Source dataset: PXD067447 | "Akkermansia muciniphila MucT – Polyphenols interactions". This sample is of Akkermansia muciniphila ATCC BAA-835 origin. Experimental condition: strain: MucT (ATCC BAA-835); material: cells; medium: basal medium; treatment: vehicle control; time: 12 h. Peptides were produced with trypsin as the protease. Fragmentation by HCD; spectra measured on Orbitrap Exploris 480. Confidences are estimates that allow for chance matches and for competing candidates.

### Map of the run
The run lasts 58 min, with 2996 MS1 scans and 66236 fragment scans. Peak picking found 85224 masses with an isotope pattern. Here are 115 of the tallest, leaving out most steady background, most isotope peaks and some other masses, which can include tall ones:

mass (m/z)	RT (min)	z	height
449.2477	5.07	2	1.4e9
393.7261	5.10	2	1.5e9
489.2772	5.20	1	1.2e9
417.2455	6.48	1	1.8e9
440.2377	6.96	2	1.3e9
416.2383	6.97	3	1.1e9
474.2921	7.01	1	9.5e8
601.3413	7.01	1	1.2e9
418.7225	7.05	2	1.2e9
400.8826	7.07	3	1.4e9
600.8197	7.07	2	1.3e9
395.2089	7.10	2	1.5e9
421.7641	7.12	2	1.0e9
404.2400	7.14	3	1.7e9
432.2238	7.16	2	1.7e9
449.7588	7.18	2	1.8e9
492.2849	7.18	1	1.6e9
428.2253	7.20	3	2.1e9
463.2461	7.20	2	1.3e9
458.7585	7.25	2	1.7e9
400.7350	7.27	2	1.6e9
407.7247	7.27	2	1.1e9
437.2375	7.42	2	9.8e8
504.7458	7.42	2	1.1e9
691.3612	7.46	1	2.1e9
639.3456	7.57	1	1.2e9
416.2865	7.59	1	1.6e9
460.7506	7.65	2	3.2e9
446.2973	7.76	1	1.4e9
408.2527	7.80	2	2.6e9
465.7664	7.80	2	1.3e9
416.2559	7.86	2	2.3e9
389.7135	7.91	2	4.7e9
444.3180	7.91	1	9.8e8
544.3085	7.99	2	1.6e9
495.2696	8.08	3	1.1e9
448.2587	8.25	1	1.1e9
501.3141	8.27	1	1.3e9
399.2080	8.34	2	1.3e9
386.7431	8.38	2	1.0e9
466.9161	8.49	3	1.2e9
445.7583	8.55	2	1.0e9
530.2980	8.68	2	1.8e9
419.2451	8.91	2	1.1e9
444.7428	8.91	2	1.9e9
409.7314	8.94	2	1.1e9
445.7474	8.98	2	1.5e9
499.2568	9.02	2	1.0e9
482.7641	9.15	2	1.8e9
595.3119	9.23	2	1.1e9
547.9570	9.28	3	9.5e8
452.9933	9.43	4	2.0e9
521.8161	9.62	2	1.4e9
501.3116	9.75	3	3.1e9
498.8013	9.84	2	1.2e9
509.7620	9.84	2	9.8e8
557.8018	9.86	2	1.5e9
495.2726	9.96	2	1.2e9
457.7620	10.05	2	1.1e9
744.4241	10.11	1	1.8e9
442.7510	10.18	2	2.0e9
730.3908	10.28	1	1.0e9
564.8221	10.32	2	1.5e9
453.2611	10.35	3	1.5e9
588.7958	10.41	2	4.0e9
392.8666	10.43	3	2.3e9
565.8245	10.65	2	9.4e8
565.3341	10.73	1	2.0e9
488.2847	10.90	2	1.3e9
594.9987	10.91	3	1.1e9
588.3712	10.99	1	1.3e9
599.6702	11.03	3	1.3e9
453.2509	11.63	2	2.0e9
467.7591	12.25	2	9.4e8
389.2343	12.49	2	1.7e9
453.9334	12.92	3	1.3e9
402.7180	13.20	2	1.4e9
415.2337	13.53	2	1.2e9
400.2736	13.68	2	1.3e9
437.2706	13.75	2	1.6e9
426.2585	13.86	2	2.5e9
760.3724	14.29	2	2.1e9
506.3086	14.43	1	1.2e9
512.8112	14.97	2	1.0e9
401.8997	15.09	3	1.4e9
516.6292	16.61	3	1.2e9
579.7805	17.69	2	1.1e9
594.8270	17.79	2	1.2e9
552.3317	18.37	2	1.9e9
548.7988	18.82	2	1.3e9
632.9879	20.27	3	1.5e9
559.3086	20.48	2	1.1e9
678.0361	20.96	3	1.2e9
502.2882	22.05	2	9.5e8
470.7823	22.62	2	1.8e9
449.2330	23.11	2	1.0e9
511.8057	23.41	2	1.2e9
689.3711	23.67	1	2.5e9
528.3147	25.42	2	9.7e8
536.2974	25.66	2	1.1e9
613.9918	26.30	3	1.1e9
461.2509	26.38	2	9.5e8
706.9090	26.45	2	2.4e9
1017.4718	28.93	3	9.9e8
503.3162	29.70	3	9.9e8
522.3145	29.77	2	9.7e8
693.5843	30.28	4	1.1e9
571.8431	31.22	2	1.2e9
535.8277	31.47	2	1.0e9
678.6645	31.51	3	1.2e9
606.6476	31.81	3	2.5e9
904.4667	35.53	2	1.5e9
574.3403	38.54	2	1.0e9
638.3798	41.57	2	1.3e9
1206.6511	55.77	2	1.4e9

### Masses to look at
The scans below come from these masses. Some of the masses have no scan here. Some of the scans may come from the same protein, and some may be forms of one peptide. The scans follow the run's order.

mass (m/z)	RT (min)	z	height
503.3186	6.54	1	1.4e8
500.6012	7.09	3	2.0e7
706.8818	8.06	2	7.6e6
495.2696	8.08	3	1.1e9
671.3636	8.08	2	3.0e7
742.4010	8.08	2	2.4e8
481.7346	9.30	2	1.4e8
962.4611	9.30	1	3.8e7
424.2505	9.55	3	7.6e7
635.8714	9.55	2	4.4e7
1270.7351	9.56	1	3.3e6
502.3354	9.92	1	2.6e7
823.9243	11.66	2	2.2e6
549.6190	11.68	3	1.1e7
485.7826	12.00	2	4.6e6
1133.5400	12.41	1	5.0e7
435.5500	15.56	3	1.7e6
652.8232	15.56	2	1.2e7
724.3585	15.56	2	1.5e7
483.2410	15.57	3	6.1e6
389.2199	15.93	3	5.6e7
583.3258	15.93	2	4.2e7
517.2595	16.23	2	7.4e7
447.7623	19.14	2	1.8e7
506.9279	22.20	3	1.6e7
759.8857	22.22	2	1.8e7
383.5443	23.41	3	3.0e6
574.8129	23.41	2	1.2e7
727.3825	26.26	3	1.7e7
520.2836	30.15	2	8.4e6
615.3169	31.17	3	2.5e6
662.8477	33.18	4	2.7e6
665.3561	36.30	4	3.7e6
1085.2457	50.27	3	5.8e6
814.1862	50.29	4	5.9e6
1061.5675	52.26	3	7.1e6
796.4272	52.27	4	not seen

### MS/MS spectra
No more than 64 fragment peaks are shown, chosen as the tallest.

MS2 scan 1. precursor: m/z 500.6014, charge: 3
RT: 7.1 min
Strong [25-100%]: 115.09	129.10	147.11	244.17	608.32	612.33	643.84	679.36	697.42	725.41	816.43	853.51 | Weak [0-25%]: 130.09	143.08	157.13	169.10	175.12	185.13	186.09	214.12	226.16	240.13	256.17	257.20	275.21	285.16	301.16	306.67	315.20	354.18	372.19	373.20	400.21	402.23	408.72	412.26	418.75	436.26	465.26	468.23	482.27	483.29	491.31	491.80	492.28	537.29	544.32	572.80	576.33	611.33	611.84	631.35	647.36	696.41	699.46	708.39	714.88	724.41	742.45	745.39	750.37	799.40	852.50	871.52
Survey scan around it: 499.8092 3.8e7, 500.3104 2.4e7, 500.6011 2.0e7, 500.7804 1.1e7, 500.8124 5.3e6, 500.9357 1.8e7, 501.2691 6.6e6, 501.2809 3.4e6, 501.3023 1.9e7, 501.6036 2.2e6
Peak assignments: 147.11 (y1 +K); 244.17 (y2 +P); 315.20 (y3 +A); 412.26 (y4 +P); 572.80 (y10 2+); 608.32 (y11 2+ +A); 643.84 (y12 2+ +A); 679.36 (y13 2+ +A); 714.88 (y14 2+ +A); 143.08 (b2 +AA); 214.12 (b3 +A); 285.16 (b4 +A); 129.10 (y1-H2O); 130.09 (y1-NH3); 226.16 (y2-H2O); 576.33 (y11-CH4SO 2+); 611.84 (y12-CH4SO 2+); 647.36 (y13-CH4SO 2+); 115.09 (a2)
Top hit: AAAAAAEM[Oxidation]EKKPAPK, probability 99%
Probable co-eluting peptide: SGRPVNIKK (2+), giving 275.21 (y2); 301.16 (b3); 611.33 (b6); 724.41 (b7); 852.50 (b8)

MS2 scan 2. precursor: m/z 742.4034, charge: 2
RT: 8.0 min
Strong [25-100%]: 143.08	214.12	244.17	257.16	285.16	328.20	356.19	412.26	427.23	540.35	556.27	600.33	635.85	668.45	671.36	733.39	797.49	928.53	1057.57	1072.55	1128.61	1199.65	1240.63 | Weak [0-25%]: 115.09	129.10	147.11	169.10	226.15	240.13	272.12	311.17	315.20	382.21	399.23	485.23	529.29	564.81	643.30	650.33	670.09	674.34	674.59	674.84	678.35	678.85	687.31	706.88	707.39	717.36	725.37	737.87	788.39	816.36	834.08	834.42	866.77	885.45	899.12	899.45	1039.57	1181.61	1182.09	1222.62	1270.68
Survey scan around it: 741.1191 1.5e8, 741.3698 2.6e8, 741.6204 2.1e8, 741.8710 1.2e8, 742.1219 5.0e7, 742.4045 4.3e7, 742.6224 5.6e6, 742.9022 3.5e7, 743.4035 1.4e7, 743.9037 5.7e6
Relative to scan 1, this peptide measures about 15.99 Da lighter. Shared peaks include scan 1's b2, b3, b4, y1, y2, y3 and y4. Moved by the same mass, divided by the ion's charge: scan 1's y10 2+ to 564.81, y11 2+ to 600.33, y12 2+ to 635.85, y13 2+ to 671.36, y14 2+ to 706.88.
Peak assignments: 147.11 (y1 +K); 244.17 (y2 +P); 315.20 (y3 +A); 412.26 (y4 +P); 540.35 (y5 +K); 668.45 (y6 +K); 797.49 (y7 +E); 928.53 (y8 +M); 1057.57 (y9 +E); 529.29 (y9 2+); 1128.61 (y10 +A); 564.81 (y10 2+); 1199.65 (y11 +A); 600.33 (y11 2+); 1270.68 (y12 +A); 635.85 (y12 2+); 671.36 (y13 2+ +A); 706.88 (y14 2+ +A); 143.08 (b2 +AA); 214.12 (b3 +A); 285.16 (b4 +A); 356.19 (b5 +A); 427.23 (b6 +A); 556.27 (b7 +E); 687.31 (b8 +M); 816.36 (b9 +E); 1072.55 (b11 +KK); 1240.63 (b13 +PA); 129.10 (y1-H2O); 226.15 (y2-H2O); 1039.57 (y9-H2O); 1222.62 (b13-H2O); 115.09 (a2); 257.16 (a4); 328.20 (a5); 399.23 (a6); 733.39 (precursor-H2O 2+); 169.10 (int. PA); 272.12 (int. AAE); 707.39 (y14 2+ iso1)
Top hit: AAAAAAEMEKKPAPK, probability 99%

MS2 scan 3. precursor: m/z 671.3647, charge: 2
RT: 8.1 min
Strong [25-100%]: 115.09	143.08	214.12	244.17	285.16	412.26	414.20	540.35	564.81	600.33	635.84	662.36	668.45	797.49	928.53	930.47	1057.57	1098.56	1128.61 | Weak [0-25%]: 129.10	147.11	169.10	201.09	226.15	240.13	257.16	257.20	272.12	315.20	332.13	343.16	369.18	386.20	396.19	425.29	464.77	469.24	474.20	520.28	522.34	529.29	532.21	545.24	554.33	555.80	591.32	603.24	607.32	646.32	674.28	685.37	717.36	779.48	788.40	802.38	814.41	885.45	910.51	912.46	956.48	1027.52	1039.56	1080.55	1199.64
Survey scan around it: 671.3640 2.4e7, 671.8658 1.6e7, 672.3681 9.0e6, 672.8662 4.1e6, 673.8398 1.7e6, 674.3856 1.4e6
Against scan 2, this peptide measures about 142.08 Da lighter. The two peak together, so the shorter may have broken off the longer in the ion source. Recurring here: scan 2's y8, y9, y9 2+, y10, y10 2+, y11, y11 2+ and y12 2+. Moved by the same mass: that scan's b7 to 414.20 (b5 here), b8 to 545.24 (b6 here), b9 to 674.28 (b7 here), b11 to 930.47 (b9 here), b13 to 1098.56 (b11 here).
Peak assignments: 147.11 (y1 +K); 244.17 (y2 +P); 315.20 (y3 +A); 412.26 (y4 +P); 540.35 (y5 +K); 668.45 (y6 +K); 797.49 (y7 +E); 928.53 (y8 +M); 464.77 (y8 2+); 1057.57 (y9 +E); 529.29 (y9 2+); 1128.61 (y10 +A); 564.81 (y10 2+); 1199.64 (y11 +A); 600.33 (y11 2+); 635.84 (y12 2+ +A); 143.08 (b2 +AA); 214.12 (b3 +A); 285.16 (b4 +A); 414.20 (b5 +E); 545.24 (b6 +M); 674.28 (b7 +E); 802.38 (b8 +K); 930.47 (b9 +K); 1027.52 (b10 +P); 1098.56 (b11 +A); 129.10 (y1-H2O); 226.15 (y2-H2O); 779.48 (y7-H2O); 910.51 (y8-H2O); 1039.56 (y9-H2O); 520.28 (y9-H2O 2+); 555.80 (y10-H2O 2+); 591.32 (y11-H2O 2+); 396.19 (b5-H2O); 912.46 (b9-H2O); 1080.55 (b11-H2O); 115.09 (a2); 257.16 (a4); 662.36 (precursor-H2O 2+); 169.10 (int. PA); 201.09 (int. AE); 257.20 (int. KK); 272.12 (int. AAE); 332.13 (int. AEM); 343.16 (int. AAAE); 425.29 (int. KKPA)
Top hit: AAAAEMEKKPAPK, probability 99%

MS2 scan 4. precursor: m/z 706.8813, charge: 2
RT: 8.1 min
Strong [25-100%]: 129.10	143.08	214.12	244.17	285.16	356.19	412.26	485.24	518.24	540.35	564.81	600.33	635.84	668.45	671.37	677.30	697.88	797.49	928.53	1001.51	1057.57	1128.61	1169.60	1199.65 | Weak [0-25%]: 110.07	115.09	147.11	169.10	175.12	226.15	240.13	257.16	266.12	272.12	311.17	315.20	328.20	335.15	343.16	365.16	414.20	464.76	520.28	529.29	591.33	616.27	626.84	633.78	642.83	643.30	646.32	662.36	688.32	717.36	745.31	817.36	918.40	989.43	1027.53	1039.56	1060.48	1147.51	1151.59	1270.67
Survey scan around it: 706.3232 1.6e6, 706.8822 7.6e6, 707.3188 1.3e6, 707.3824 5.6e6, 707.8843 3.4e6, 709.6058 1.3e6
Against scan 3, this peptide measures about 71.03 Da heavier. The two peak together, so the shorter may have broken off the longer in the ion source. The peaks in common include scan 3's y8 2+, y9, y9 2+, y10, y10 2+, y11, y11 2+ and y12 2+. Shifted by that mass: scan 3's b5 to 485.24 (b6 here), b6 to 616.27 (b7 here), b7 to 745.31 (b8 here), b9 to 1001.51 (b10 here), b11 to 1169.60 (b12 here).
Peak assignments: 147.11 (y1 +K); 244.17 (y2 +P); 315.20 (y3 +A); 412.26 (y4 +P); 540.35 (y5 +K); 668.45 (y6 +K); 797.49 (y7 +E); 928.53 (y8 +M); 464.76 (y8 2+); 1057.57 (y9 +E); 529.29 (y9 2+); 1128.61 (y10 +A); 564.81 (y10 2+); 1199.65 (y11 +A); 600.33 (y11 2+); 1270.67 (y12 +A); 635.84 (y12 2+); 671.37 (y13 2+ +A); 143.08 (b2 +AA); 214.12 (b3 +A); 285.16 (b4 +A); 356.19 (b5 +A); 485.24 (b6 +E); 616.27 (b7 +M); 745.31 (b8 +E); 1001.51 (b10 +KK); 1169.60 (b12 +PA); 129.10 (y1-H2O); 226.15 (y2-H2O); 1039.56 (y9-H2O); 520.28 (y9-H2O 2+); 626.84 (y12-H2O 2+); 662.36 (y13-H2O 2+); 1151.59 (b12-H2O); 115.09 (a2); 257.16 (a4); 328.20 (a5); 169.10 (int. PA); 272.12 (int. AAE); 343.16 (int. AAAE)
Top hit: AAAAAEMEKKPAPK, probability 99%

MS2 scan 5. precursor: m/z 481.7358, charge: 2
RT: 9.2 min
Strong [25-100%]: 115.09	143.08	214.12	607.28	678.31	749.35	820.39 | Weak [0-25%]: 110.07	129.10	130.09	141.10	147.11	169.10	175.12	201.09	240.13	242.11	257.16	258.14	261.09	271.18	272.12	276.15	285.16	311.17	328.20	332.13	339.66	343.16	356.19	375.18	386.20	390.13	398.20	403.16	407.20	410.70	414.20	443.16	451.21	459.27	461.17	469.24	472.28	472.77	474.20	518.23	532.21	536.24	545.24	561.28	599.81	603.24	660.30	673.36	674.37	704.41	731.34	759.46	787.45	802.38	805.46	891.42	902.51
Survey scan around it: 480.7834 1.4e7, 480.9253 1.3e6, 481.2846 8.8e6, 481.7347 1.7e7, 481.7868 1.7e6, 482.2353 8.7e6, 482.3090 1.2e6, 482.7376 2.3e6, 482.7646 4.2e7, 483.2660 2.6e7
Relative to scan 2, the neutral mass is about 521.34 Da lighter. Shared peaks include scan 2's b2, b3, b4, b5 and y1. Moved by the same mass: scan 2's y7 to 276.15 (y2 here), y8 to 407.20 (y3 here), y9 to 536.24 (y4 here), y10 to 607.28 (y5 here), y11 to 678.31 (y6 here).
Peak assignments: 147.11 (y1 +K); 276.15 (y2 +E); 407.20 (y3 +M); 536.24 (y4 +E); 607.28 (y5 +A); 678.31 (y6 +A); 339.66 (y6 2+); 749.35 (y7 +A); 375.18 (y7 2+); 820.39 (y8 +A); 410.70 (y8 2+); 891.42 (y9 +A); 143.08 (b2 +AA); 214.12 (b3 +A); 285.16 (b4 +A); 356.19 (b5 +A); 129.10 (y1-H2O); 130.09 (y1-NH3); 258.14 (y2-H2O); 518.23 (y4-H2O); 660.30 (y6-H2O); 731.34 (y7-H2O); 802.38 (y8-H2O); 115.09 (a2); 257.16 (a4); 328.20 (a5); 201.09 (int. AE); 261.09 (int. EM); 272.12 (int. AAE); 332.13 (int. AEM); 343.16 (int. AAAE); 390.13 (int. EME); 403.16 (int. AAEM); 461.17 (int. AEME)
Top hit: AAAAAAEMEK, probability 99%

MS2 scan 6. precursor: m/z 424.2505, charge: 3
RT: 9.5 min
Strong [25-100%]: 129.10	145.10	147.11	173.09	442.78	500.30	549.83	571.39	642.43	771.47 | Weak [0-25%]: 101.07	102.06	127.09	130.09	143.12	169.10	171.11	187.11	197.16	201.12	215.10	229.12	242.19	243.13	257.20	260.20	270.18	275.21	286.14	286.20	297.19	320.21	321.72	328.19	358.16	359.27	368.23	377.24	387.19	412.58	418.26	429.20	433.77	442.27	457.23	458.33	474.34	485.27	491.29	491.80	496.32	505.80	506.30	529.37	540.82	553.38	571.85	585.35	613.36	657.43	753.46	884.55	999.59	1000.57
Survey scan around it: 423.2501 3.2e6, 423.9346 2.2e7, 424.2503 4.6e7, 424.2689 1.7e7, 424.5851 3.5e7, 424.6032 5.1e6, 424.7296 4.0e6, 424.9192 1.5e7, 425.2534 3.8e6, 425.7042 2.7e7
Peak assignments: 147.11 (y1 +K); 275.21 (y2 +K); 474.34 (y4 +AK); 571.39 (y5 +P); 286.20 (y5 2+); 642.43 (y6 +A); 321.72 (y6 2+); 771.47 (y7 +E); 884.55 (y8 +L); 442.78 (y8 2+); 999.59 (y9 +D); 500.30 (y9 2+); 549.83 (y10 2+ +V); 585.35 (y11 2+ +A); 173.09 (b2 +TA); 387.19 (b4 +VD); 129.10 (y1-H2O); 130.09 (y1-NH3); 257.20 (y2-H2O); 753.46 (y7-H2O); 377.24 (y7-H2O 2+); 491.29 (y9-H2O 2+); 540.82 (y10-H2O 2+); 145.10 (a2); 143.12 (int. AV-CO); 169.10 (int. AP); 171.11 (int. AV); 187.11 (int. VD-CO); 201.12 (int. DL-CO); 215.10 (int. VD); 229.12 (int. DL); 243.13 (int. LE); 286.14 (int. AVD); 297.19 (int. PAK); 328.19 (int. VDL); 358.16 (int. DLE); 368.23 (int. APAK); 457.23 (int. VDLE); 102.06 (imm. E)
Top hit: TAVDLEAPAKKK, probability 99%
Probable co-eluting peptide: KIQDKQAVVLK (3+), giving 242.19 (b2); 260.20 (y2); 359.27 (y3); 458.33 (y4); 485.27 (b4); 529.37 (y5); 613.36 (b5); 657.43 (y6)

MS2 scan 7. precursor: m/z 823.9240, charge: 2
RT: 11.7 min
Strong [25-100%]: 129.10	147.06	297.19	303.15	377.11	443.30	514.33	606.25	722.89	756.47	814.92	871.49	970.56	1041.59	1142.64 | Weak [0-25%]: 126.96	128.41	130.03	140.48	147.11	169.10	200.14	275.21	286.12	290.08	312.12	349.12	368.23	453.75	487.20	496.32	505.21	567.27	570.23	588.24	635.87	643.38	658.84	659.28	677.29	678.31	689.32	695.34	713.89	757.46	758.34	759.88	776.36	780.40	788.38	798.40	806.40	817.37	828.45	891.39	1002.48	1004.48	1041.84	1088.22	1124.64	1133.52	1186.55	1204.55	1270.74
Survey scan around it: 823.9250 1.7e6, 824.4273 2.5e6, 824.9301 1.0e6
Peak assignments: 147.11 (y1 +K); 275.21 (y2 +K); 443.30 (y4 +PA); 514.33 (y5 +A); 643.38 (y6 +E); 756.47 (y7 +L); 871.49 (y8 +D); 970.56 (y9 +V); 1041.59 (y10 +A); 1142.64 (y11 +T); 1270.74 (y12 +K); 635.87 (y12 2+); 722.89 (y13 2+ +C[Propionamide]); 377.11 (b3 +SDC[Propionamide]); 505.21 (b4 +K); 606.25 (b5 +T); 677.29 (b6 +A); 776.36 (b7 +V); 891.39 (b8 +D); 1133.52 (b10 +LE); 567.27 (b10 2+); 1204.55 (b11 +A); 129.10 (y1-H2O); 1124.64 (y11-H2O); 713.89 (y13-H2O 2+); 487.20 (b4-H2O); 588.24 (b5-H2O); 659.28 (b6-H2O); 758.34 (b7-H2O); 1186.55 (b11-H2O); 678.31 (b13-NH3 2+); 349.12 (a3); 814.92 (precursor-H2O 2+); 169.10 (int. AP); 200.14 (int. AK); 297.19 (int. PAK); 303.15 (int. C[Propionamide]K); 368.23 (int. APAK)
Top hit: SDC[Propionamide]KTAVDLEAPAKK, probability 90%

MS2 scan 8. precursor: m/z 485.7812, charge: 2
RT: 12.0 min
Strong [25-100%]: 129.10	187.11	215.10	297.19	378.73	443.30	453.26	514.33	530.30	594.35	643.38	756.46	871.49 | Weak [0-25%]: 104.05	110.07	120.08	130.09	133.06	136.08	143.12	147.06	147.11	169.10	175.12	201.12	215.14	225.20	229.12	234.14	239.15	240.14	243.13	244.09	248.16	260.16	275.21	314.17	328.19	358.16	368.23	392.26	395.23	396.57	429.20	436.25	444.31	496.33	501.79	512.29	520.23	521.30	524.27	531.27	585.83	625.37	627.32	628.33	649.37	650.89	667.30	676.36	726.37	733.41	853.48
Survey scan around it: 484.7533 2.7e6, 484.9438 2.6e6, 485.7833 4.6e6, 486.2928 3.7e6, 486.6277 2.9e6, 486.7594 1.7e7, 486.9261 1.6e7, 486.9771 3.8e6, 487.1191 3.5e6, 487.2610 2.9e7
Relative to scan 7, the neutral mass is about 676.29 Da lighter. Shared peaks include scan 7's y1, y2, y4, y5, y6, y7 and y8. Shifted by that mass: that scan's b8 to 215.10 (b2 here).
Peak assignments: 147.11 (y1 +K); 275.21 (y2 +K); 443.30 (y4 +PA); 514.33 (y5 +A); 643.38 (y6 +E); 756.46 (y7 +L); 378.73 (y7 2+); 871.49 (y8 +D); 436.25 (y8 2+); 215.10 (b2 +VD); 328.19 (b3 +L); 129.10 (y1-H2O); 130.09 (y1-NH3); 625.37 (y6-H2O); 853.48 (y8-H2O); 187.11 (a2); 169.10 (int. AP); 201.12 (int. DL-CO); 215.14 (int. LE-CO); 229.12 (int. DL); 240.14 (int. APA); 243.13 (int. LE); 297.19 (int. PAK); 314.17 (int. LEA); 358.16 (int. DLE); 368.23 (int. APAK)
Top hit: VDLEAPAKK, probability 99%

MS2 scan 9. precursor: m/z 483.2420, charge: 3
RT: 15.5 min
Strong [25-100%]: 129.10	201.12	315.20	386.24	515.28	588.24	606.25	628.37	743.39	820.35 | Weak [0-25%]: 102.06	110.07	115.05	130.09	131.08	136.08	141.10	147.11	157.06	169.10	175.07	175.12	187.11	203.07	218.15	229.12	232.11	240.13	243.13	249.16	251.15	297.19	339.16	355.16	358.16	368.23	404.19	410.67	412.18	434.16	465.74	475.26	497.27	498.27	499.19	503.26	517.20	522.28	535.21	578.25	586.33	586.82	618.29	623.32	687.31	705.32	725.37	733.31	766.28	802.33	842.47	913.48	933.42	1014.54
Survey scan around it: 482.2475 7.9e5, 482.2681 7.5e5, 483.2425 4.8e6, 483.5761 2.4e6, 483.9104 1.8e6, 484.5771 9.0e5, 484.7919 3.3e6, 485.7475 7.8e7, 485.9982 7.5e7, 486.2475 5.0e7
Relative to scan 7, the neutral mass is about 199.13 Da lighter. The peaks in common include that scan's y1. Moved by the same mass, divided by the ion's charge: that scan's y5 to 315.20 (y3 here), y10 to 842.47 (y8 here), y13 2+ to 623.32 (y12 2+ here).
Peak assignments: 147.11 (y1 +K); 218.15 (y2 +A); 315.20 (y3 +P); 386.24 (y4 +A); 515.28 (y5 +E); 628.37 (y6 +L); 743.39 (y7 +D); 842.47 (y8 +V); 1014.54 (y10 +TA); 623.32 (y12 2+ +CK); 203.07 (b2 +SD); 434.16 (b4 +CK); 535.21 (b5 +T); 606.25 (b6 +A); 705.32 (b7 +V); 820.35 (b8 +D); 410.67 (b8 2+); 933.42 (b9 +L); 129.10 (y1-H2O); 130.09 (y1-NH3); 201.12 (y2-NH3); 297.19 (y3-H2O); 497.27 (y5-H2O); 725.37 (y7-H2O); 517.20 (b5-H2O); 588.24 (b6-H2O); 687.31 (b7-H2O); 802.33 (b8-H2O); 175.07 (a2); 141.10 (int. AP-CO); 169.10 (int. AP); 229.12 (int. DL); 232.11 (int. CK); 240.13 (int. APA); 243.13 (int. LE); 358.16 (int. DLE); 404.19 (int. CKTA); 102.06 (imm. E)
Top hit: SDCKTAVDLEAPAK, probability 99%

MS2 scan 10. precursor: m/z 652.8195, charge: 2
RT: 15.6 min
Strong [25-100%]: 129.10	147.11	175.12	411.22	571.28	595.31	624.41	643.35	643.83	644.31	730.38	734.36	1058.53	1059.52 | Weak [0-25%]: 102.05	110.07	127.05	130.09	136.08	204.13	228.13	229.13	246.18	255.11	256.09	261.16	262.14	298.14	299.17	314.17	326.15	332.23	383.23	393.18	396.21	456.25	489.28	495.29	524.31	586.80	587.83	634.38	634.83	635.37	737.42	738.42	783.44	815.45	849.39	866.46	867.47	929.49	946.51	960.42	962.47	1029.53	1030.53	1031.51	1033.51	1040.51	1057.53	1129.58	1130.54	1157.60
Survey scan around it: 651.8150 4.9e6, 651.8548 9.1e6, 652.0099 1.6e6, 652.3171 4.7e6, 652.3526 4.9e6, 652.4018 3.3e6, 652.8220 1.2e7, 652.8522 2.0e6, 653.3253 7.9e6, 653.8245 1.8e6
Peak assignments: 175.12 (y1 +R); 489.28 (y5); 734.36 (y7 +NM); 849.39 (y8 +D); 962.47 (y9 +L); 1033.51 (y10 +A); 595.31 (y11 2+ +R); 456.25 (b4); 571.28 (b5 +D); 960.42 (b9); 229.13 (y2-NH3); 586.80 (y11-NH3 2+); 255.11 (b2-NH3); 326.15 (b3-NH3); 644.31 (precursor-NH3 2+); 228.13 (int. GVA)
Top hit: DRALDNMSGVAR, probability 90%
Probable co-eluting peptide: GSEYELEYKGK (2+), giving 147.11 (y1); 204.13 (y2); 332.23 (y3); 495.29 (y4); 737.42 (y6); 866.46 (y7); 1029.53 (y8)

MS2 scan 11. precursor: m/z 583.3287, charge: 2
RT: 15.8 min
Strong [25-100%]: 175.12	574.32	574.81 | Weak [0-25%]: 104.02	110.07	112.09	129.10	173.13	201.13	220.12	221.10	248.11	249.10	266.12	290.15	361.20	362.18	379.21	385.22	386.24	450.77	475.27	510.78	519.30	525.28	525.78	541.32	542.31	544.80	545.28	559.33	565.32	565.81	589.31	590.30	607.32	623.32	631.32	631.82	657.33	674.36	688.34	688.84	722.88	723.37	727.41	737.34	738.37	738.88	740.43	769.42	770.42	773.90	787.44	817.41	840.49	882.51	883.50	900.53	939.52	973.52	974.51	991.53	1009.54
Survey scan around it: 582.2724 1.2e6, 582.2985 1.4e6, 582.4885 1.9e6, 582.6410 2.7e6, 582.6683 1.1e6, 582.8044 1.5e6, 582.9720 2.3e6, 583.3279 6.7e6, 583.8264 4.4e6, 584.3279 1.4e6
Peak assignments: 175.12 (y1 +R); 290.15 (y2 +D); 559.33 (y4 +LR); 674.36 (y5 +D); 787.44 (y6 +L); 900.53 (y7 +L); 450.77 (y7 2+); 519.30 (y8 2+ +H); 266.12 (b2 +QH); 379.21 (b3 +L); 607.32 (b5 +LD); 991.53 (b8 +LRD); 541.32 (y4-H2O); 542.31 (y4-NH3); 657.33 (y5-NH3); 769.42 (y6-H2O); 770.42 (y6-NH3); 385.22 (y6-H2O 2+); 882.51 (y7-H2O); 883.50 (y7-NH3); 510.78 (y8-NH3 2+); 248.11 (b2-H2O); 249.10 (b2-NH3); 361.20 (b3-H2O); 362.18 (b3-NH3); 475.27 (b4-NH3); 589.31 (b5-H2O); 590.30 (b5-NH3); 973.52 (b8-H2O); 974.51 (b8-NH3); 574.32 (precursor-H2O 2+); 574.81 (precursor-NH3 2+); 110.07 (imm. H); 112.09 (imm. R-NH3)
Top hit: QHLLDLRDR, probability 99%

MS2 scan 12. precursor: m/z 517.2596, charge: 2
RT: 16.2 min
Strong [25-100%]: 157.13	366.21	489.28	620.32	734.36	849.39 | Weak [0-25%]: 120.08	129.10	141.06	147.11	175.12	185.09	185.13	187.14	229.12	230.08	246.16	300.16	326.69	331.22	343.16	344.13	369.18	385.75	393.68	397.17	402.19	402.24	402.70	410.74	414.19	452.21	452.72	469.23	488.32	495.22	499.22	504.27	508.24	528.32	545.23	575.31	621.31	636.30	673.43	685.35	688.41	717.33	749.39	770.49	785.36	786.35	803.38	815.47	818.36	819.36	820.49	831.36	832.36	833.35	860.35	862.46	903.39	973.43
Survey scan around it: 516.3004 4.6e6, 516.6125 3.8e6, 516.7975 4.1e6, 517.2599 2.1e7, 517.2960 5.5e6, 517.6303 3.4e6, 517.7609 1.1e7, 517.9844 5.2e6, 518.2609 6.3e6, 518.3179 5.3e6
Relative to scan 10, this peptide measures about 271.12 Da lighter. The peaks in common include scan 10's y1, y5, y7 and y8. Moved by the same mass: that scan's b4 to 185.13 (b2 here), b5 to 300.16 (b3 here).
Peak assignments: 175.12 (y1 +R); 246.16 (y2 +A); 402.24 (y4 +GV); 489.28 (y5 +S); 620.32 (y6 +M); 734.36 (y7 +N); 849.39 (y8 +D); 185.13 (b2 +AL); 300.16 (b3 +D); 545.23 (b5 +NM); 717.33 (y7-NH3); 832.36 (y8-NH3); 397.17 (b4-NH3); 157.13 (a2); 229.12 (int. LD); 230.08 (int. DN); 343.16 (int. LDN)
Top hit: ALDNMSGVAR, probability 99%

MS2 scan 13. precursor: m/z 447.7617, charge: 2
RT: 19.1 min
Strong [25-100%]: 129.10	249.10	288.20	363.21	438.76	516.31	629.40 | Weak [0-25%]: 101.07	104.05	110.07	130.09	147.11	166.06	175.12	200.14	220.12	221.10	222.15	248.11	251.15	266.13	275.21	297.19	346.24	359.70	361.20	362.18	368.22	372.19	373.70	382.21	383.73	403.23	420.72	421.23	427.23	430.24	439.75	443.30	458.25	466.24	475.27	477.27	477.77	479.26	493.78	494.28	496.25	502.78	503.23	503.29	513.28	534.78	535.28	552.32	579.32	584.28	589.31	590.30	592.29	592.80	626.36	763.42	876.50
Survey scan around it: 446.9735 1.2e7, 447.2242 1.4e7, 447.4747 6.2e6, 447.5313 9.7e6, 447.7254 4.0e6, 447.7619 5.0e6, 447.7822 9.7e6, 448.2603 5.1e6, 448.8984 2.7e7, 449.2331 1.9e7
Compared with scan 11, this peptide measures about 271.13 Da lighter. Shared peaks include that scan's b2 and y1. Shifted by that mass, divided by the ion's charge: scan 11's y4 to 288.20 (y2 here), y5 to 403.23 (y3 here), y6 to 516.31 (y4 here), y7 to 629.40 (y5 here), y8 2+ to 383.73 (y6 2+ here).
Peak assignments: 175.12 (y1 +R); 288.20 (y2 +L); 403.23 (y3 +D); 516.31 (y4 +L); 629.40 (y5 +L); 383.73 (y6 2+ +H); 266.13 (b2 +QH); 248.11 (b2-H2O); 249.10 (b2-NH3); 361.20 (b3-H2O); 362.18 (b3-NH3); 589.31 (b5-H2O); 590.30 (b5-NH3); 101.07 (a1); 438.76 (precursor-H2O 2+); 251.15 (int. HL); 479.26 (int. HLLD); 110.07 (imm. H)
Top hit: QHLLDLR, probability 99%
Probable co-eluting peptide: QLRDIHIQVKLPAKK (4+), giving 147.11 (y1); 275.21 (y2); 346.24 (y3); 443.30 (y4); 513.28 (b4); 626.36 (b5); 763.42 (b6); 876.50 (b7)

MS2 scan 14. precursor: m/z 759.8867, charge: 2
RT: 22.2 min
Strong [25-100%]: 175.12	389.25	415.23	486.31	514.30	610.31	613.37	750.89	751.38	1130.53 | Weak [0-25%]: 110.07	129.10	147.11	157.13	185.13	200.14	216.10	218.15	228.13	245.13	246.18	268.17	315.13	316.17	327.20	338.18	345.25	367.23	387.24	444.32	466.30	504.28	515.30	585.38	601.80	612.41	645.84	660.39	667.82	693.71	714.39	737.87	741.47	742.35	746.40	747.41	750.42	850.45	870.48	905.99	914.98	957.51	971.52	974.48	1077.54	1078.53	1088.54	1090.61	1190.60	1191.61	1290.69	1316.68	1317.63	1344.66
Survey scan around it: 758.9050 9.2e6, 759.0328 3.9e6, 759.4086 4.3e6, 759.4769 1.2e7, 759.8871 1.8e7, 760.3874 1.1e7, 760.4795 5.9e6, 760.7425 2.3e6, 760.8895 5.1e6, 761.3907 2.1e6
Peak assignments: 175.12 (y1 +R); 389.25 (y3 +TL); 504.28 (y4 +D); 660.39 (y5 +R); 610.31 (y11 2+); 667.82 (y12 2+ +D); 185.13 (b2 +AL); 1130.53 (b11); 1344.66 (b13 +TL); 714.39 (y6-NH3); 870.48 (y8-NH3); 957.51 (y9-NH3); 1317.63 (y12-NH3); 157.13 (a2); 750.89 (precursor-H2O 2+); 751.38 (precursor-NH3 2+); 228.13 (int. GVA)
Top hit: ALDNMSGVARDTLR, probability 90%

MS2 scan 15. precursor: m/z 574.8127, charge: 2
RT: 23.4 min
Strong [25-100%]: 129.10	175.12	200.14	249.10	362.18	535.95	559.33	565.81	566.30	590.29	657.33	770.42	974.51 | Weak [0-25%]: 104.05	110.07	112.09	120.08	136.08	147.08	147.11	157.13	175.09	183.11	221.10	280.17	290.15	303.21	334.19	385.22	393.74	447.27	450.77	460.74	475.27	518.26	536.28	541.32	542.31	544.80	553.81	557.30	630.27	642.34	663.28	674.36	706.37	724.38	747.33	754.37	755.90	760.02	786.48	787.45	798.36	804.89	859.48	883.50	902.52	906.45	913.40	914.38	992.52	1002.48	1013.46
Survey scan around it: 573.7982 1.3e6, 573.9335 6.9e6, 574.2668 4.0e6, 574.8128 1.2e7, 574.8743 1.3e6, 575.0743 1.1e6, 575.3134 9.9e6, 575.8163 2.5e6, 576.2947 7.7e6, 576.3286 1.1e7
Relative to scan 11, this peptide measures about 17.03 Da lighter. Shared peaks include that scan's y1, y2, y4, y5 and y7 2+. Shifted by that mass: that scan's b2 to 249.10, b3 to 362.18, b5 to 590.29, b8 to 974.51.
Peak assignments: 175.12 (y1 +R); 290.15 (y2 +D); 559.33 (y4 +LR); 280.17 (y4 2+); 674.36 (y5 +D); 450.77 (y7 2+ +LL); 249.10 (b2 +[Gln->pyro-Glu]-QH); 362.18 (b3 +L); 475.27 (b4 +L); 590.29 (b5 +D); 859.48 (b7 +LR); 974.51 (b8 +D); 541.32 (y4-H2O); 542.31 (y4-NH3); 657.33 (y5-NH3); 770.42 (y6-NH3); 385.22 (y6-H2O 2+); 883.50 (y7-NH3); 221.10 (a2); 334.19 (a3); 447.27 (a4); 565.81 (precursor-H2O 2+); 566.30 (precursor-NH3 2+); 110.07 (imm. H); 112.09 (imm. R-NH3)
Top hit: [Gln->pyro-Glu]-QHLLDLRDR, probability 99%

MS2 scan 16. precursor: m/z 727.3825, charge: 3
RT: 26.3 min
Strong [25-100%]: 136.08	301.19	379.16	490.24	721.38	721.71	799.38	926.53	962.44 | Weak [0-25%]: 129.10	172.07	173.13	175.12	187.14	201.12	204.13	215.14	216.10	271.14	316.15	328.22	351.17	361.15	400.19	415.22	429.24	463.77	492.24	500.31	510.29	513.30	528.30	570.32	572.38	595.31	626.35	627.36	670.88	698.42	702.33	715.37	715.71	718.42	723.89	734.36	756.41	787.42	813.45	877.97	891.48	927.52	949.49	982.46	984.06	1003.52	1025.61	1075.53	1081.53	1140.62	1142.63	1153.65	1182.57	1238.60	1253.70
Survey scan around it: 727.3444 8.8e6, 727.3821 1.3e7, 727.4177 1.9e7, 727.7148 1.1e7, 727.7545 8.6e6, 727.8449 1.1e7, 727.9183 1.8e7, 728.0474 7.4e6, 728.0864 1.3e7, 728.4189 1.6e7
Compared with scan 10, the neutral mass is about 875.50 Da heavier. The peaks in common include that scan's y1, y7 and y11 2+.
Peak assignments: 175.12 (y1 +R); 734.36 (y7); 595.31 (y11 2+); 787.42 (y14 2+ +LRD); 723.89 (b12 2+); 1003.52 (b18 2+); 949.49 (y17-NH3 2+); 721.38 (precursor-H2O 3+); 721.71 (precursor-NH3 3+)
Top hit: QHLLDLRDRALDNMSGVAR, probability 60%
Probable co-eluting peptide: ISLDVLDKPATPGK (2+), giving 201.12 (b2); 204.13 (y2); 301.19 (y3); 429.24 (b4); 528.30 (b5); 570.32 (y6); 698.42 (y7); 756.41 (b7); 813.45 (y8); 926.53 (y9); 1140.62 (y11); 1153.65 (b11); 1253.70 (y12)

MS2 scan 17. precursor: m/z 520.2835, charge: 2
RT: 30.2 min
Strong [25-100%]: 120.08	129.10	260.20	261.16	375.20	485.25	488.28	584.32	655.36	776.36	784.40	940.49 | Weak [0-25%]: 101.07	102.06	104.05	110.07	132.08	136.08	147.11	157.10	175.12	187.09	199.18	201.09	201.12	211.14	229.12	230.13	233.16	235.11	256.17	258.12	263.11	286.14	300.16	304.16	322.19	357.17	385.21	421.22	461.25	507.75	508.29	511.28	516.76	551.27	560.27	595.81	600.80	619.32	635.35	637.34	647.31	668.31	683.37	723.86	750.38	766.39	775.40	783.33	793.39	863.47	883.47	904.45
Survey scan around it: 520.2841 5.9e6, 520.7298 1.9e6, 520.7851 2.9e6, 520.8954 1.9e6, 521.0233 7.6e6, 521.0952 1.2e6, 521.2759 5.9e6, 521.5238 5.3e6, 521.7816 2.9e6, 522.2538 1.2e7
Peak assignments: 322.19 (y2 +RF); 485.25 (y3 +Y); 584.32 (y4 +V); 655.36 (y5 +A); 784.40 (y6 +E); 883.47 (y7 +V); 940.49 (y8 +G); 157.10 (b2 +VG); 256.17 (b3 +V); 385.21 (b4 +E); 766.39 (y6-H2O); 129.10 (a2); 511.28 (precursor-H2O 2+); 201.09 (int. EA); 201.12 (int. VE-CO); 229.12 (int. VE); 300.16 (int. VEA); 102.06 (imm. E); 120.08 (imm. F); 136.08 (imm. Y)
Top hit: VGVEAVYRF, probability 99%
Probable co-eluting peptide: RYTPEEKQSVLDFIAER (4+), giving 175.12 (y1); 304.16 (y2); 375.20 (y3); 421.22 (b3); 488.28 (y4); 635.35 (y5); 647.31 (b5); 750.38 (y6); 776.36 (b6); 904.45 (b7)

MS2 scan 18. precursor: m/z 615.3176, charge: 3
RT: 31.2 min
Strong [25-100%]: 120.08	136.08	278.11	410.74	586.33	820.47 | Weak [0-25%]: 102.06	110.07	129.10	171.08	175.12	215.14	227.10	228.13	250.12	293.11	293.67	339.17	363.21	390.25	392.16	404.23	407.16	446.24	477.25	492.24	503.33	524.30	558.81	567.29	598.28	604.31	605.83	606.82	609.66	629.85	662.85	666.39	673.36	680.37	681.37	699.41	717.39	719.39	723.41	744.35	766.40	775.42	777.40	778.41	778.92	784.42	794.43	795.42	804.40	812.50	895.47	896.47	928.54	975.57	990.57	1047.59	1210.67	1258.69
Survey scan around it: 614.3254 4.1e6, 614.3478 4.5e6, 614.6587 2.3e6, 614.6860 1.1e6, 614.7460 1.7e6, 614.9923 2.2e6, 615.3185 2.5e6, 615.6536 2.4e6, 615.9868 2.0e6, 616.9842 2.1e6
Peak assignments: 175.12 (y1 +R); 503.33 (y4 +LSK); 666.39 (y5 +Y); 723.41 (y6 +G); 820.47 (y7 +P); 410.74 (y7 2+); 990.57 (y9 +GL); 1047.59 (y10 +G); 524.30 (y10 2+); 1210.67 (y11 +Y); 605.83 (y11 2+); 662.85 (y12 2+ +N); 719.39 (y13 2+ +L); 278.11 (b3 +GGY); 407.16 (b4 +E); 250.12 (a3); 228.13 (int. LN); 293.11 (int. YE); 392.16 (int. NYGG); 102.06 (imm. E); 136.08 (imm. Y)
Top hit: GGYELNYGGLPGYLSKR, probability 99%

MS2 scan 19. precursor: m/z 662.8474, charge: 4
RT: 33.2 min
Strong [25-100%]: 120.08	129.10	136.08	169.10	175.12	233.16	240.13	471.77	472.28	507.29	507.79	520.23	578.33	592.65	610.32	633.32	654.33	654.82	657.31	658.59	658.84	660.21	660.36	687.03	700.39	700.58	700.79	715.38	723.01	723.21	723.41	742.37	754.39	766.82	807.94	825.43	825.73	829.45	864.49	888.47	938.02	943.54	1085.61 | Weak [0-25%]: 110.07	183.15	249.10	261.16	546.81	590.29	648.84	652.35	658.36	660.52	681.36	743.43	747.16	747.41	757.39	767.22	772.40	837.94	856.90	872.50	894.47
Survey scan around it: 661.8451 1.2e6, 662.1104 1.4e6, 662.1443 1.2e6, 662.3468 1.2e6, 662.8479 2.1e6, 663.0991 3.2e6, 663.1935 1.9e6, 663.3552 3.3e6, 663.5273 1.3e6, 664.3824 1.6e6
Against scan 15, this peptide measures about 1499.75 Da heavier. Shared peaks include scan 15's b2, b5 and y1.
Peak assignments: 175.12 (y1 +R); 610.32 (y11 2+); 837.94 (y15 2+); 687.03 (y18 3+ +LRD); 249.10 (b2 +[Gln->pyro-Glu]-QH); 590.29 (b5 +LLD); 715.38 (b12 2+); 772.40 (b13 2+ +N); 825.43 (b22 3+); 658.59 (precursor-NH3 4+); 110.07 (imm. H); 658.84 (precursor-NH3 4+ iso1)
Top hit: [Gln->pyro-Glu]-QHLLDLRDRALDNMSGVARDTLR, probability 90%

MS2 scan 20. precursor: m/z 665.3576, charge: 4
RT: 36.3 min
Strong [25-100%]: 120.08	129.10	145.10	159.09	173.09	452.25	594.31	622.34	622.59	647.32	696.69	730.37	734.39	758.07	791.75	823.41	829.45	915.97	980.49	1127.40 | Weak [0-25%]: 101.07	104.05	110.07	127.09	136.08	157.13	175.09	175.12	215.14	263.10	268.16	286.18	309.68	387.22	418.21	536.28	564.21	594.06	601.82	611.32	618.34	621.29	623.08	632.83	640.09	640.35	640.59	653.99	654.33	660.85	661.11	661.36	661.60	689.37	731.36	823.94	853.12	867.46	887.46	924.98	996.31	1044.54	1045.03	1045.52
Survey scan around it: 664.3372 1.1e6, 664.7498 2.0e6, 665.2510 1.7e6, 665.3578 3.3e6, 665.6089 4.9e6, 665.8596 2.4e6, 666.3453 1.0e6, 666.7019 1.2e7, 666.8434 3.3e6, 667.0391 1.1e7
Peak assignments: none
Top hit: not identified

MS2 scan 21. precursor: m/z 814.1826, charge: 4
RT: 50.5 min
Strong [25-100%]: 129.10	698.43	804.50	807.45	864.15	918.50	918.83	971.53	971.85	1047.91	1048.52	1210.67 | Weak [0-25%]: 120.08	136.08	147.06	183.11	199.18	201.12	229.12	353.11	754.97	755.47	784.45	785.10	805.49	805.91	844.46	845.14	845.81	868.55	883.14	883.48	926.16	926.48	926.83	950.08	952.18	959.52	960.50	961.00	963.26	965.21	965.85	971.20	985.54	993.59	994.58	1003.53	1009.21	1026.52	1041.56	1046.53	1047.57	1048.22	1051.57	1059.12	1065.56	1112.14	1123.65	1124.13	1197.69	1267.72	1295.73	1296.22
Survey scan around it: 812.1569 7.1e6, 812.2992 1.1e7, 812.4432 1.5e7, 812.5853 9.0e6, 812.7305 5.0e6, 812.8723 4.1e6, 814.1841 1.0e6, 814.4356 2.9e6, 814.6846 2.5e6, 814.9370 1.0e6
Peak assignments: 698.43 (y12 2+); 754.97 (y13 2+ +I); 804.50 (y14 2+ +V); 868.55 (y15 2+ +K); 950.08 (y16 2+ +Y); 993.59 (y17 2+ +S); 1059.12 (y18 2+ +M); 1123.65 (y19 2+ +E); 1210.67 (y20 2+ +C[Propionamide]); 807.45 (y20 3+); 845.14 (y21 3+ +I); 1295.73 (y22 2+ +G); 864.15 (y22 3+); 918.50 (y23 3+ +Y); 952.18 (y24 3+ +T); 971.20 (y25 3+ +G); 1009.21 (y26 3+ +N); 1047.57 (y27 3+ +D); 229.12 (b2 +ID); 1003.53 (b26 3+); 201.12 (a2); 120.08 (imm. F); 136.08 (imm. Y); 918.83 (y23 3+ iso1); 971.53 (y25 3+ iso1)
Top hit: IDNGTYGIC[Propionamide]EMSYKVIPILRLEAIPFAR, probability 90%

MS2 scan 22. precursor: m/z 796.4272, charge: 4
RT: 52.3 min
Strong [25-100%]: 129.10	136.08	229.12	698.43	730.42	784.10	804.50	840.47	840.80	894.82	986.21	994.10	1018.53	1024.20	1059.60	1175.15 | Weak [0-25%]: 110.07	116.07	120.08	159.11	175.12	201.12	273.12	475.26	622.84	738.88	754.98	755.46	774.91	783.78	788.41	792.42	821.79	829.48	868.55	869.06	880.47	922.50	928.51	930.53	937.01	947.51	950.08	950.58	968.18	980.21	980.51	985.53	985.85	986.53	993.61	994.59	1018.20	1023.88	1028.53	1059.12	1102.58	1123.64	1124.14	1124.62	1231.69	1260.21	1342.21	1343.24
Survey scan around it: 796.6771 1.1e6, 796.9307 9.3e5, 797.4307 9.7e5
Relative to scan 21, the neutral mass is about 71.02 Da lighter. Recurring here: scan 21's y12 2+, y13 2+, y14 2+, y15 2+, y16 2+, y17 2+, y18 2+ and y19 2+. Moved by the same mass, divided by the ion's charge: scan 21's y20 2+ to 1175.15, y22 2+ to 1260.21, y22 3+ to 840.47, y23 3+ to 894.82, y24 3+ to 928.51.
Peak assignments: 175.12 (y1 +R); 698.43 (y12 2+); 754.98 (y13 2+ +I); 804.50 (y14 2+ +V); 868.55 (y15 2+ +K); 950.08 (y16 2+ +Y); 993.61 (y17 2+ +S); 1059.12 (y18 2+ +M); 1123.64 (y19 2+ +E); 1175.15 (y20 2+ +C); 1231.69 (y21 2+ +I); 1260.21 (y22 2+ +G); 840.47 (y22 3+); 894.82 (y23 3+ +Y); 928.51 (y24 3+ +T); 947.51 (y25 3+ +G); 985.53 (y26 3+ +N); 1023.88 (y27 3+ +D); 229.12 (b2 +ID); 201.12 (a2); 273.12 (int. NGT); 120.08 (imm. F); 136.08 (imm. Y); 840.80 (y22 3+ iso1); 950.58 (y16 2+ iso1); 1024.20 (y27 3+ iso1); 1124.14 (y19 2+ iso1)
Top hit: IDNGTYGICEMSYKVIPILRLEAIPFAR, probability 99%

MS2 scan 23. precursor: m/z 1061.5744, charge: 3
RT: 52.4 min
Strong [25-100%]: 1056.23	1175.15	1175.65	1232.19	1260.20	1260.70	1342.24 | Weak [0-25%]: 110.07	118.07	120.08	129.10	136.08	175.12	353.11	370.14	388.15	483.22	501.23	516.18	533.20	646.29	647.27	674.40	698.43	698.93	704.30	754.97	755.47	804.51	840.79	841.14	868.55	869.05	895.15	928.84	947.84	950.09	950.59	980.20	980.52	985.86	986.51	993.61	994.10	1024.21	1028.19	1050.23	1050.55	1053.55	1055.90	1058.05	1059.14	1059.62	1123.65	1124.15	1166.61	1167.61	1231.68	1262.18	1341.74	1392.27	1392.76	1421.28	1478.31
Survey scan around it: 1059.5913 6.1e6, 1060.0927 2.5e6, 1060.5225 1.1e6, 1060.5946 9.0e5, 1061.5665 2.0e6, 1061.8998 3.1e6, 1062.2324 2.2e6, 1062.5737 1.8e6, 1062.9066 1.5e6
The same neutral mass as scan 22, in a different charge state and at about the same time. Recurring here: that scan's y14 2+, y15 2+, y16 2+, y17 2+, y19 2+, y20 2+, y21 2+ and y22 2+.
Peak assignments: 175.12 (y1 +R); 674.40 (y6); 698.43 (y12 2+); 754.97 (y13 2+ +I); 804.51 (y14 2+ +V); 868.55 (y15 2+ +K); 950.09 (y16 2+ +Y); 993.61 (y17 2+ +S); 1123.65 (y19 2+ +EM); 1175.15 (y20 2+ +C); 1231.68 (y21 2+ +I); 1260.20 (y22 2+ +G); 1341.74 (y23 2+ +Y); 1392.27 (y24 2+ +T); 501.23 (b5); 1166.61 (y20-NH3 2+); 483.22 (b5-H2O); 646.29 (b6-H2O); 647.27 (b6-NH3); 704.30 (b7-NH3); 1055.90 (precursor-NH3 3+); 388.15 (int. DNGT); 120.08 (imm. F); 136.08 (imm. Y); 698.93 (y12 2+ iso1); 755.47 (y13 2+ iso1); 869.05 (y15 2+ iso1); 950.59 (y16 2+ iso1); 1056.23 (precursor-NH3 3+ iso1); 1124.15 (y19 2+ iso1); 1175.65 (y20 2+ iso1)
Top hit: IDNGTYGICEMSYKVIPILRLEAIPFAR, probability 90%

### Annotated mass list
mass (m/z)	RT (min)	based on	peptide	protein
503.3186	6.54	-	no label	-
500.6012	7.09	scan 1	AAAAAAEM[Oxidation]EKKPAPK	Molecular chaperone DnaK (A0AAX0WNB7)
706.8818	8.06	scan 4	AAAAAEMEKKPAPK	Molecular chaperone DnaK (A0AAX0WNB7)
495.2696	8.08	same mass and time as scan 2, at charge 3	AAAAAAEMEKKPAPK	Molecular chaperone DnaK (A0AAX0WNB7)
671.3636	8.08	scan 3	AAAAEMEKKPAPK	Molecular chaperone DnaK (A0AAX0WNB7)
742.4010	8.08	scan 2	AAAAAAEMEKKPAPK	Molecular chaperone DnaK (A0AAX0WNB7)
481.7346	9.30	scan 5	AAAAAAEMEK	Molecular chaperone DnaK (A0AAX0WNB7)
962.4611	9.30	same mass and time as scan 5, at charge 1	AAAAAAEMEK	Molecular chaperone DnaK (A0AAX0WNB7)
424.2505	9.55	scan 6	TAVDLEAPAKKK	Molecular chaperone DnaK (A0AAX0WNB7)
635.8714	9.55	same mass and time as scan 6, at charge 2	TAVDLEAPAKKK	Molecular chaperone DnaK (A0AAX0WNB7)
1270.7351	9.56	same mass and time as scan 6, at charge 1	TAVDLEAPAKKK	Molecular chaperone DnaK (A0AAX0WNB7)
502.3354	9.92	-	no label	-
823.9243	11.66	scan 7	SDC[Propionamide]KTAVDLEAPAKK	Molecular chaperone DnaK (A0AAX0WNB7)
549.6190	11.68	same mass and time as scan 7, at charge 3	SDC[Propionamide]KTAVDLEAPAKK	Molecular chaperone DnaK (A0AAX0WNB7)
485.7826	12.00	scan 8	VDLEAPAKK	Molecular chaperone DnaK (A0AAX0WNB7)
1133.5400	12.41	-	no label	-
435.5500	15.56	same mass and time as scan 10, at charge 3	DRALDNMSGVAR	Molecular chaperone DnaK (A0AAX0WNB7)
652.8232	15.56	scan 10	DRALDNMSGVAR	Molecular chaperone DnaK (A0AAX0WNB7)
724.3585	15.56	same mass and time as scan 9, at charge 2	SDCKTAVDLEAPAK	Molecular chaperone DnaK (A0AAX0WNB7)
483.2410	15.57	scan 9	SDCKTAVDLEAPAK	Molecular chaperone DnaK (A0AAX0WNB7)
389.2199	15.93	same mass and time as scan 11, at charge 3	QHLLDLRDR	Molecular chaperone DnaK (A0AAX0WNB7)
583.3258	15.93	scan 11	QHLLDLRDR	Molecular chaperone DnaK (A0AAX0WNB7)
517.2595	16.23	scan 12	ALDNMSGVAR	Molecular chaperone DnaK (A0AAX0WNB7)
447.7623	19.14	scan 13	QHLLDLR	Molecular chaperone DnaK (A0AAX0WNB7)
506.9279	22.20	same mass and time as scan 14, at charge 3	ALDNMSGVARDTLR	Molecular chaperone DnaK (A0AAX0WNB7)
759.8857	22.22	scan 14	ALDNMSGVARDTLR	Molecular chaperone DnaK (A0AAX0WNB7)
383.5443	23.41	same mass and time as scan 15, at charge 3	[Gln->pyro-Glu]-QHLLDLRDR	Molecular chaperone DnaK (A0AAX0WNB7)
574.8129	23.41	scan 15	[Gln->pyro-Glu]-QHLLDLRDR	Molecular chaperone DnaK (A0AAX0WNB7)
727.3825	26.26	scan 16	QHLLDLRDRALDNMSGVAR (uncertain)	Molecular chaperone DnaK (A0AAX0WNB7), if the peptide is right
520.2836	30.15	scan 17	VGVEAVYRF	Uncharacterized protein (B2UMK5)
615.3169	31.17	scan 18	GGYELNYGGLPGYLSKR	Uncharacterized protein (B2UMK5)
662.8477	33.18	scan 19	[Gln->pyro-Glu]-QHLLDLRDRALDNMSGVARDTLR	Molecular chaperone DnaK (A0AAX0WNB7)
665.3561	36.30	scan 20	no label	-
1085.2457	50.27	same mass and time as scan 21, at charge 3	IDNGTYGIC[Propionamide]EMSYKVIPILRLEAIPFAR	Molecular chaperone DnaK (A0AAX0WNB7)
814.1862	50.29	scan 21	IDNGTYGIC[Propionamide]EMSYKVIPILRLEAIPFAR	Molecular chaperone DnaK (A0AAX0WNB7)
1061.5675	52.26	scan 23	IDNGTYGICEMSYKVIPILRLEAIPFAR	Molecular chaperone DnaK (A0AAX0WNB7)
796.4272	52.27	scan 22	IDNGTYGICEMSYKVIPILRLEAIPFAR	Molecular chaperone DnaK (A0AAX0WNB7)

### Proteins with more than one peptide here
- Scans 1, 2, 3, 4, 5, 6, 7, 8, 9, 10, 11, 12, 13, 14, 15, 19, 21, 22 and 23: 15 peptides of Molecular chaperone DnaK (CXT95_01490, A0AAX0WNB7). These scans cover residues 27-42, 61-75, 131-153 and 202-229 of its 274 residues. Scan 16 may belong here too.
- Scans 17 and 18: 2 peptides of Uncharacterized protein (Amuc_1743, B2UMK5). These scans cover residues 121-137 and 274-282 of its 282 residues.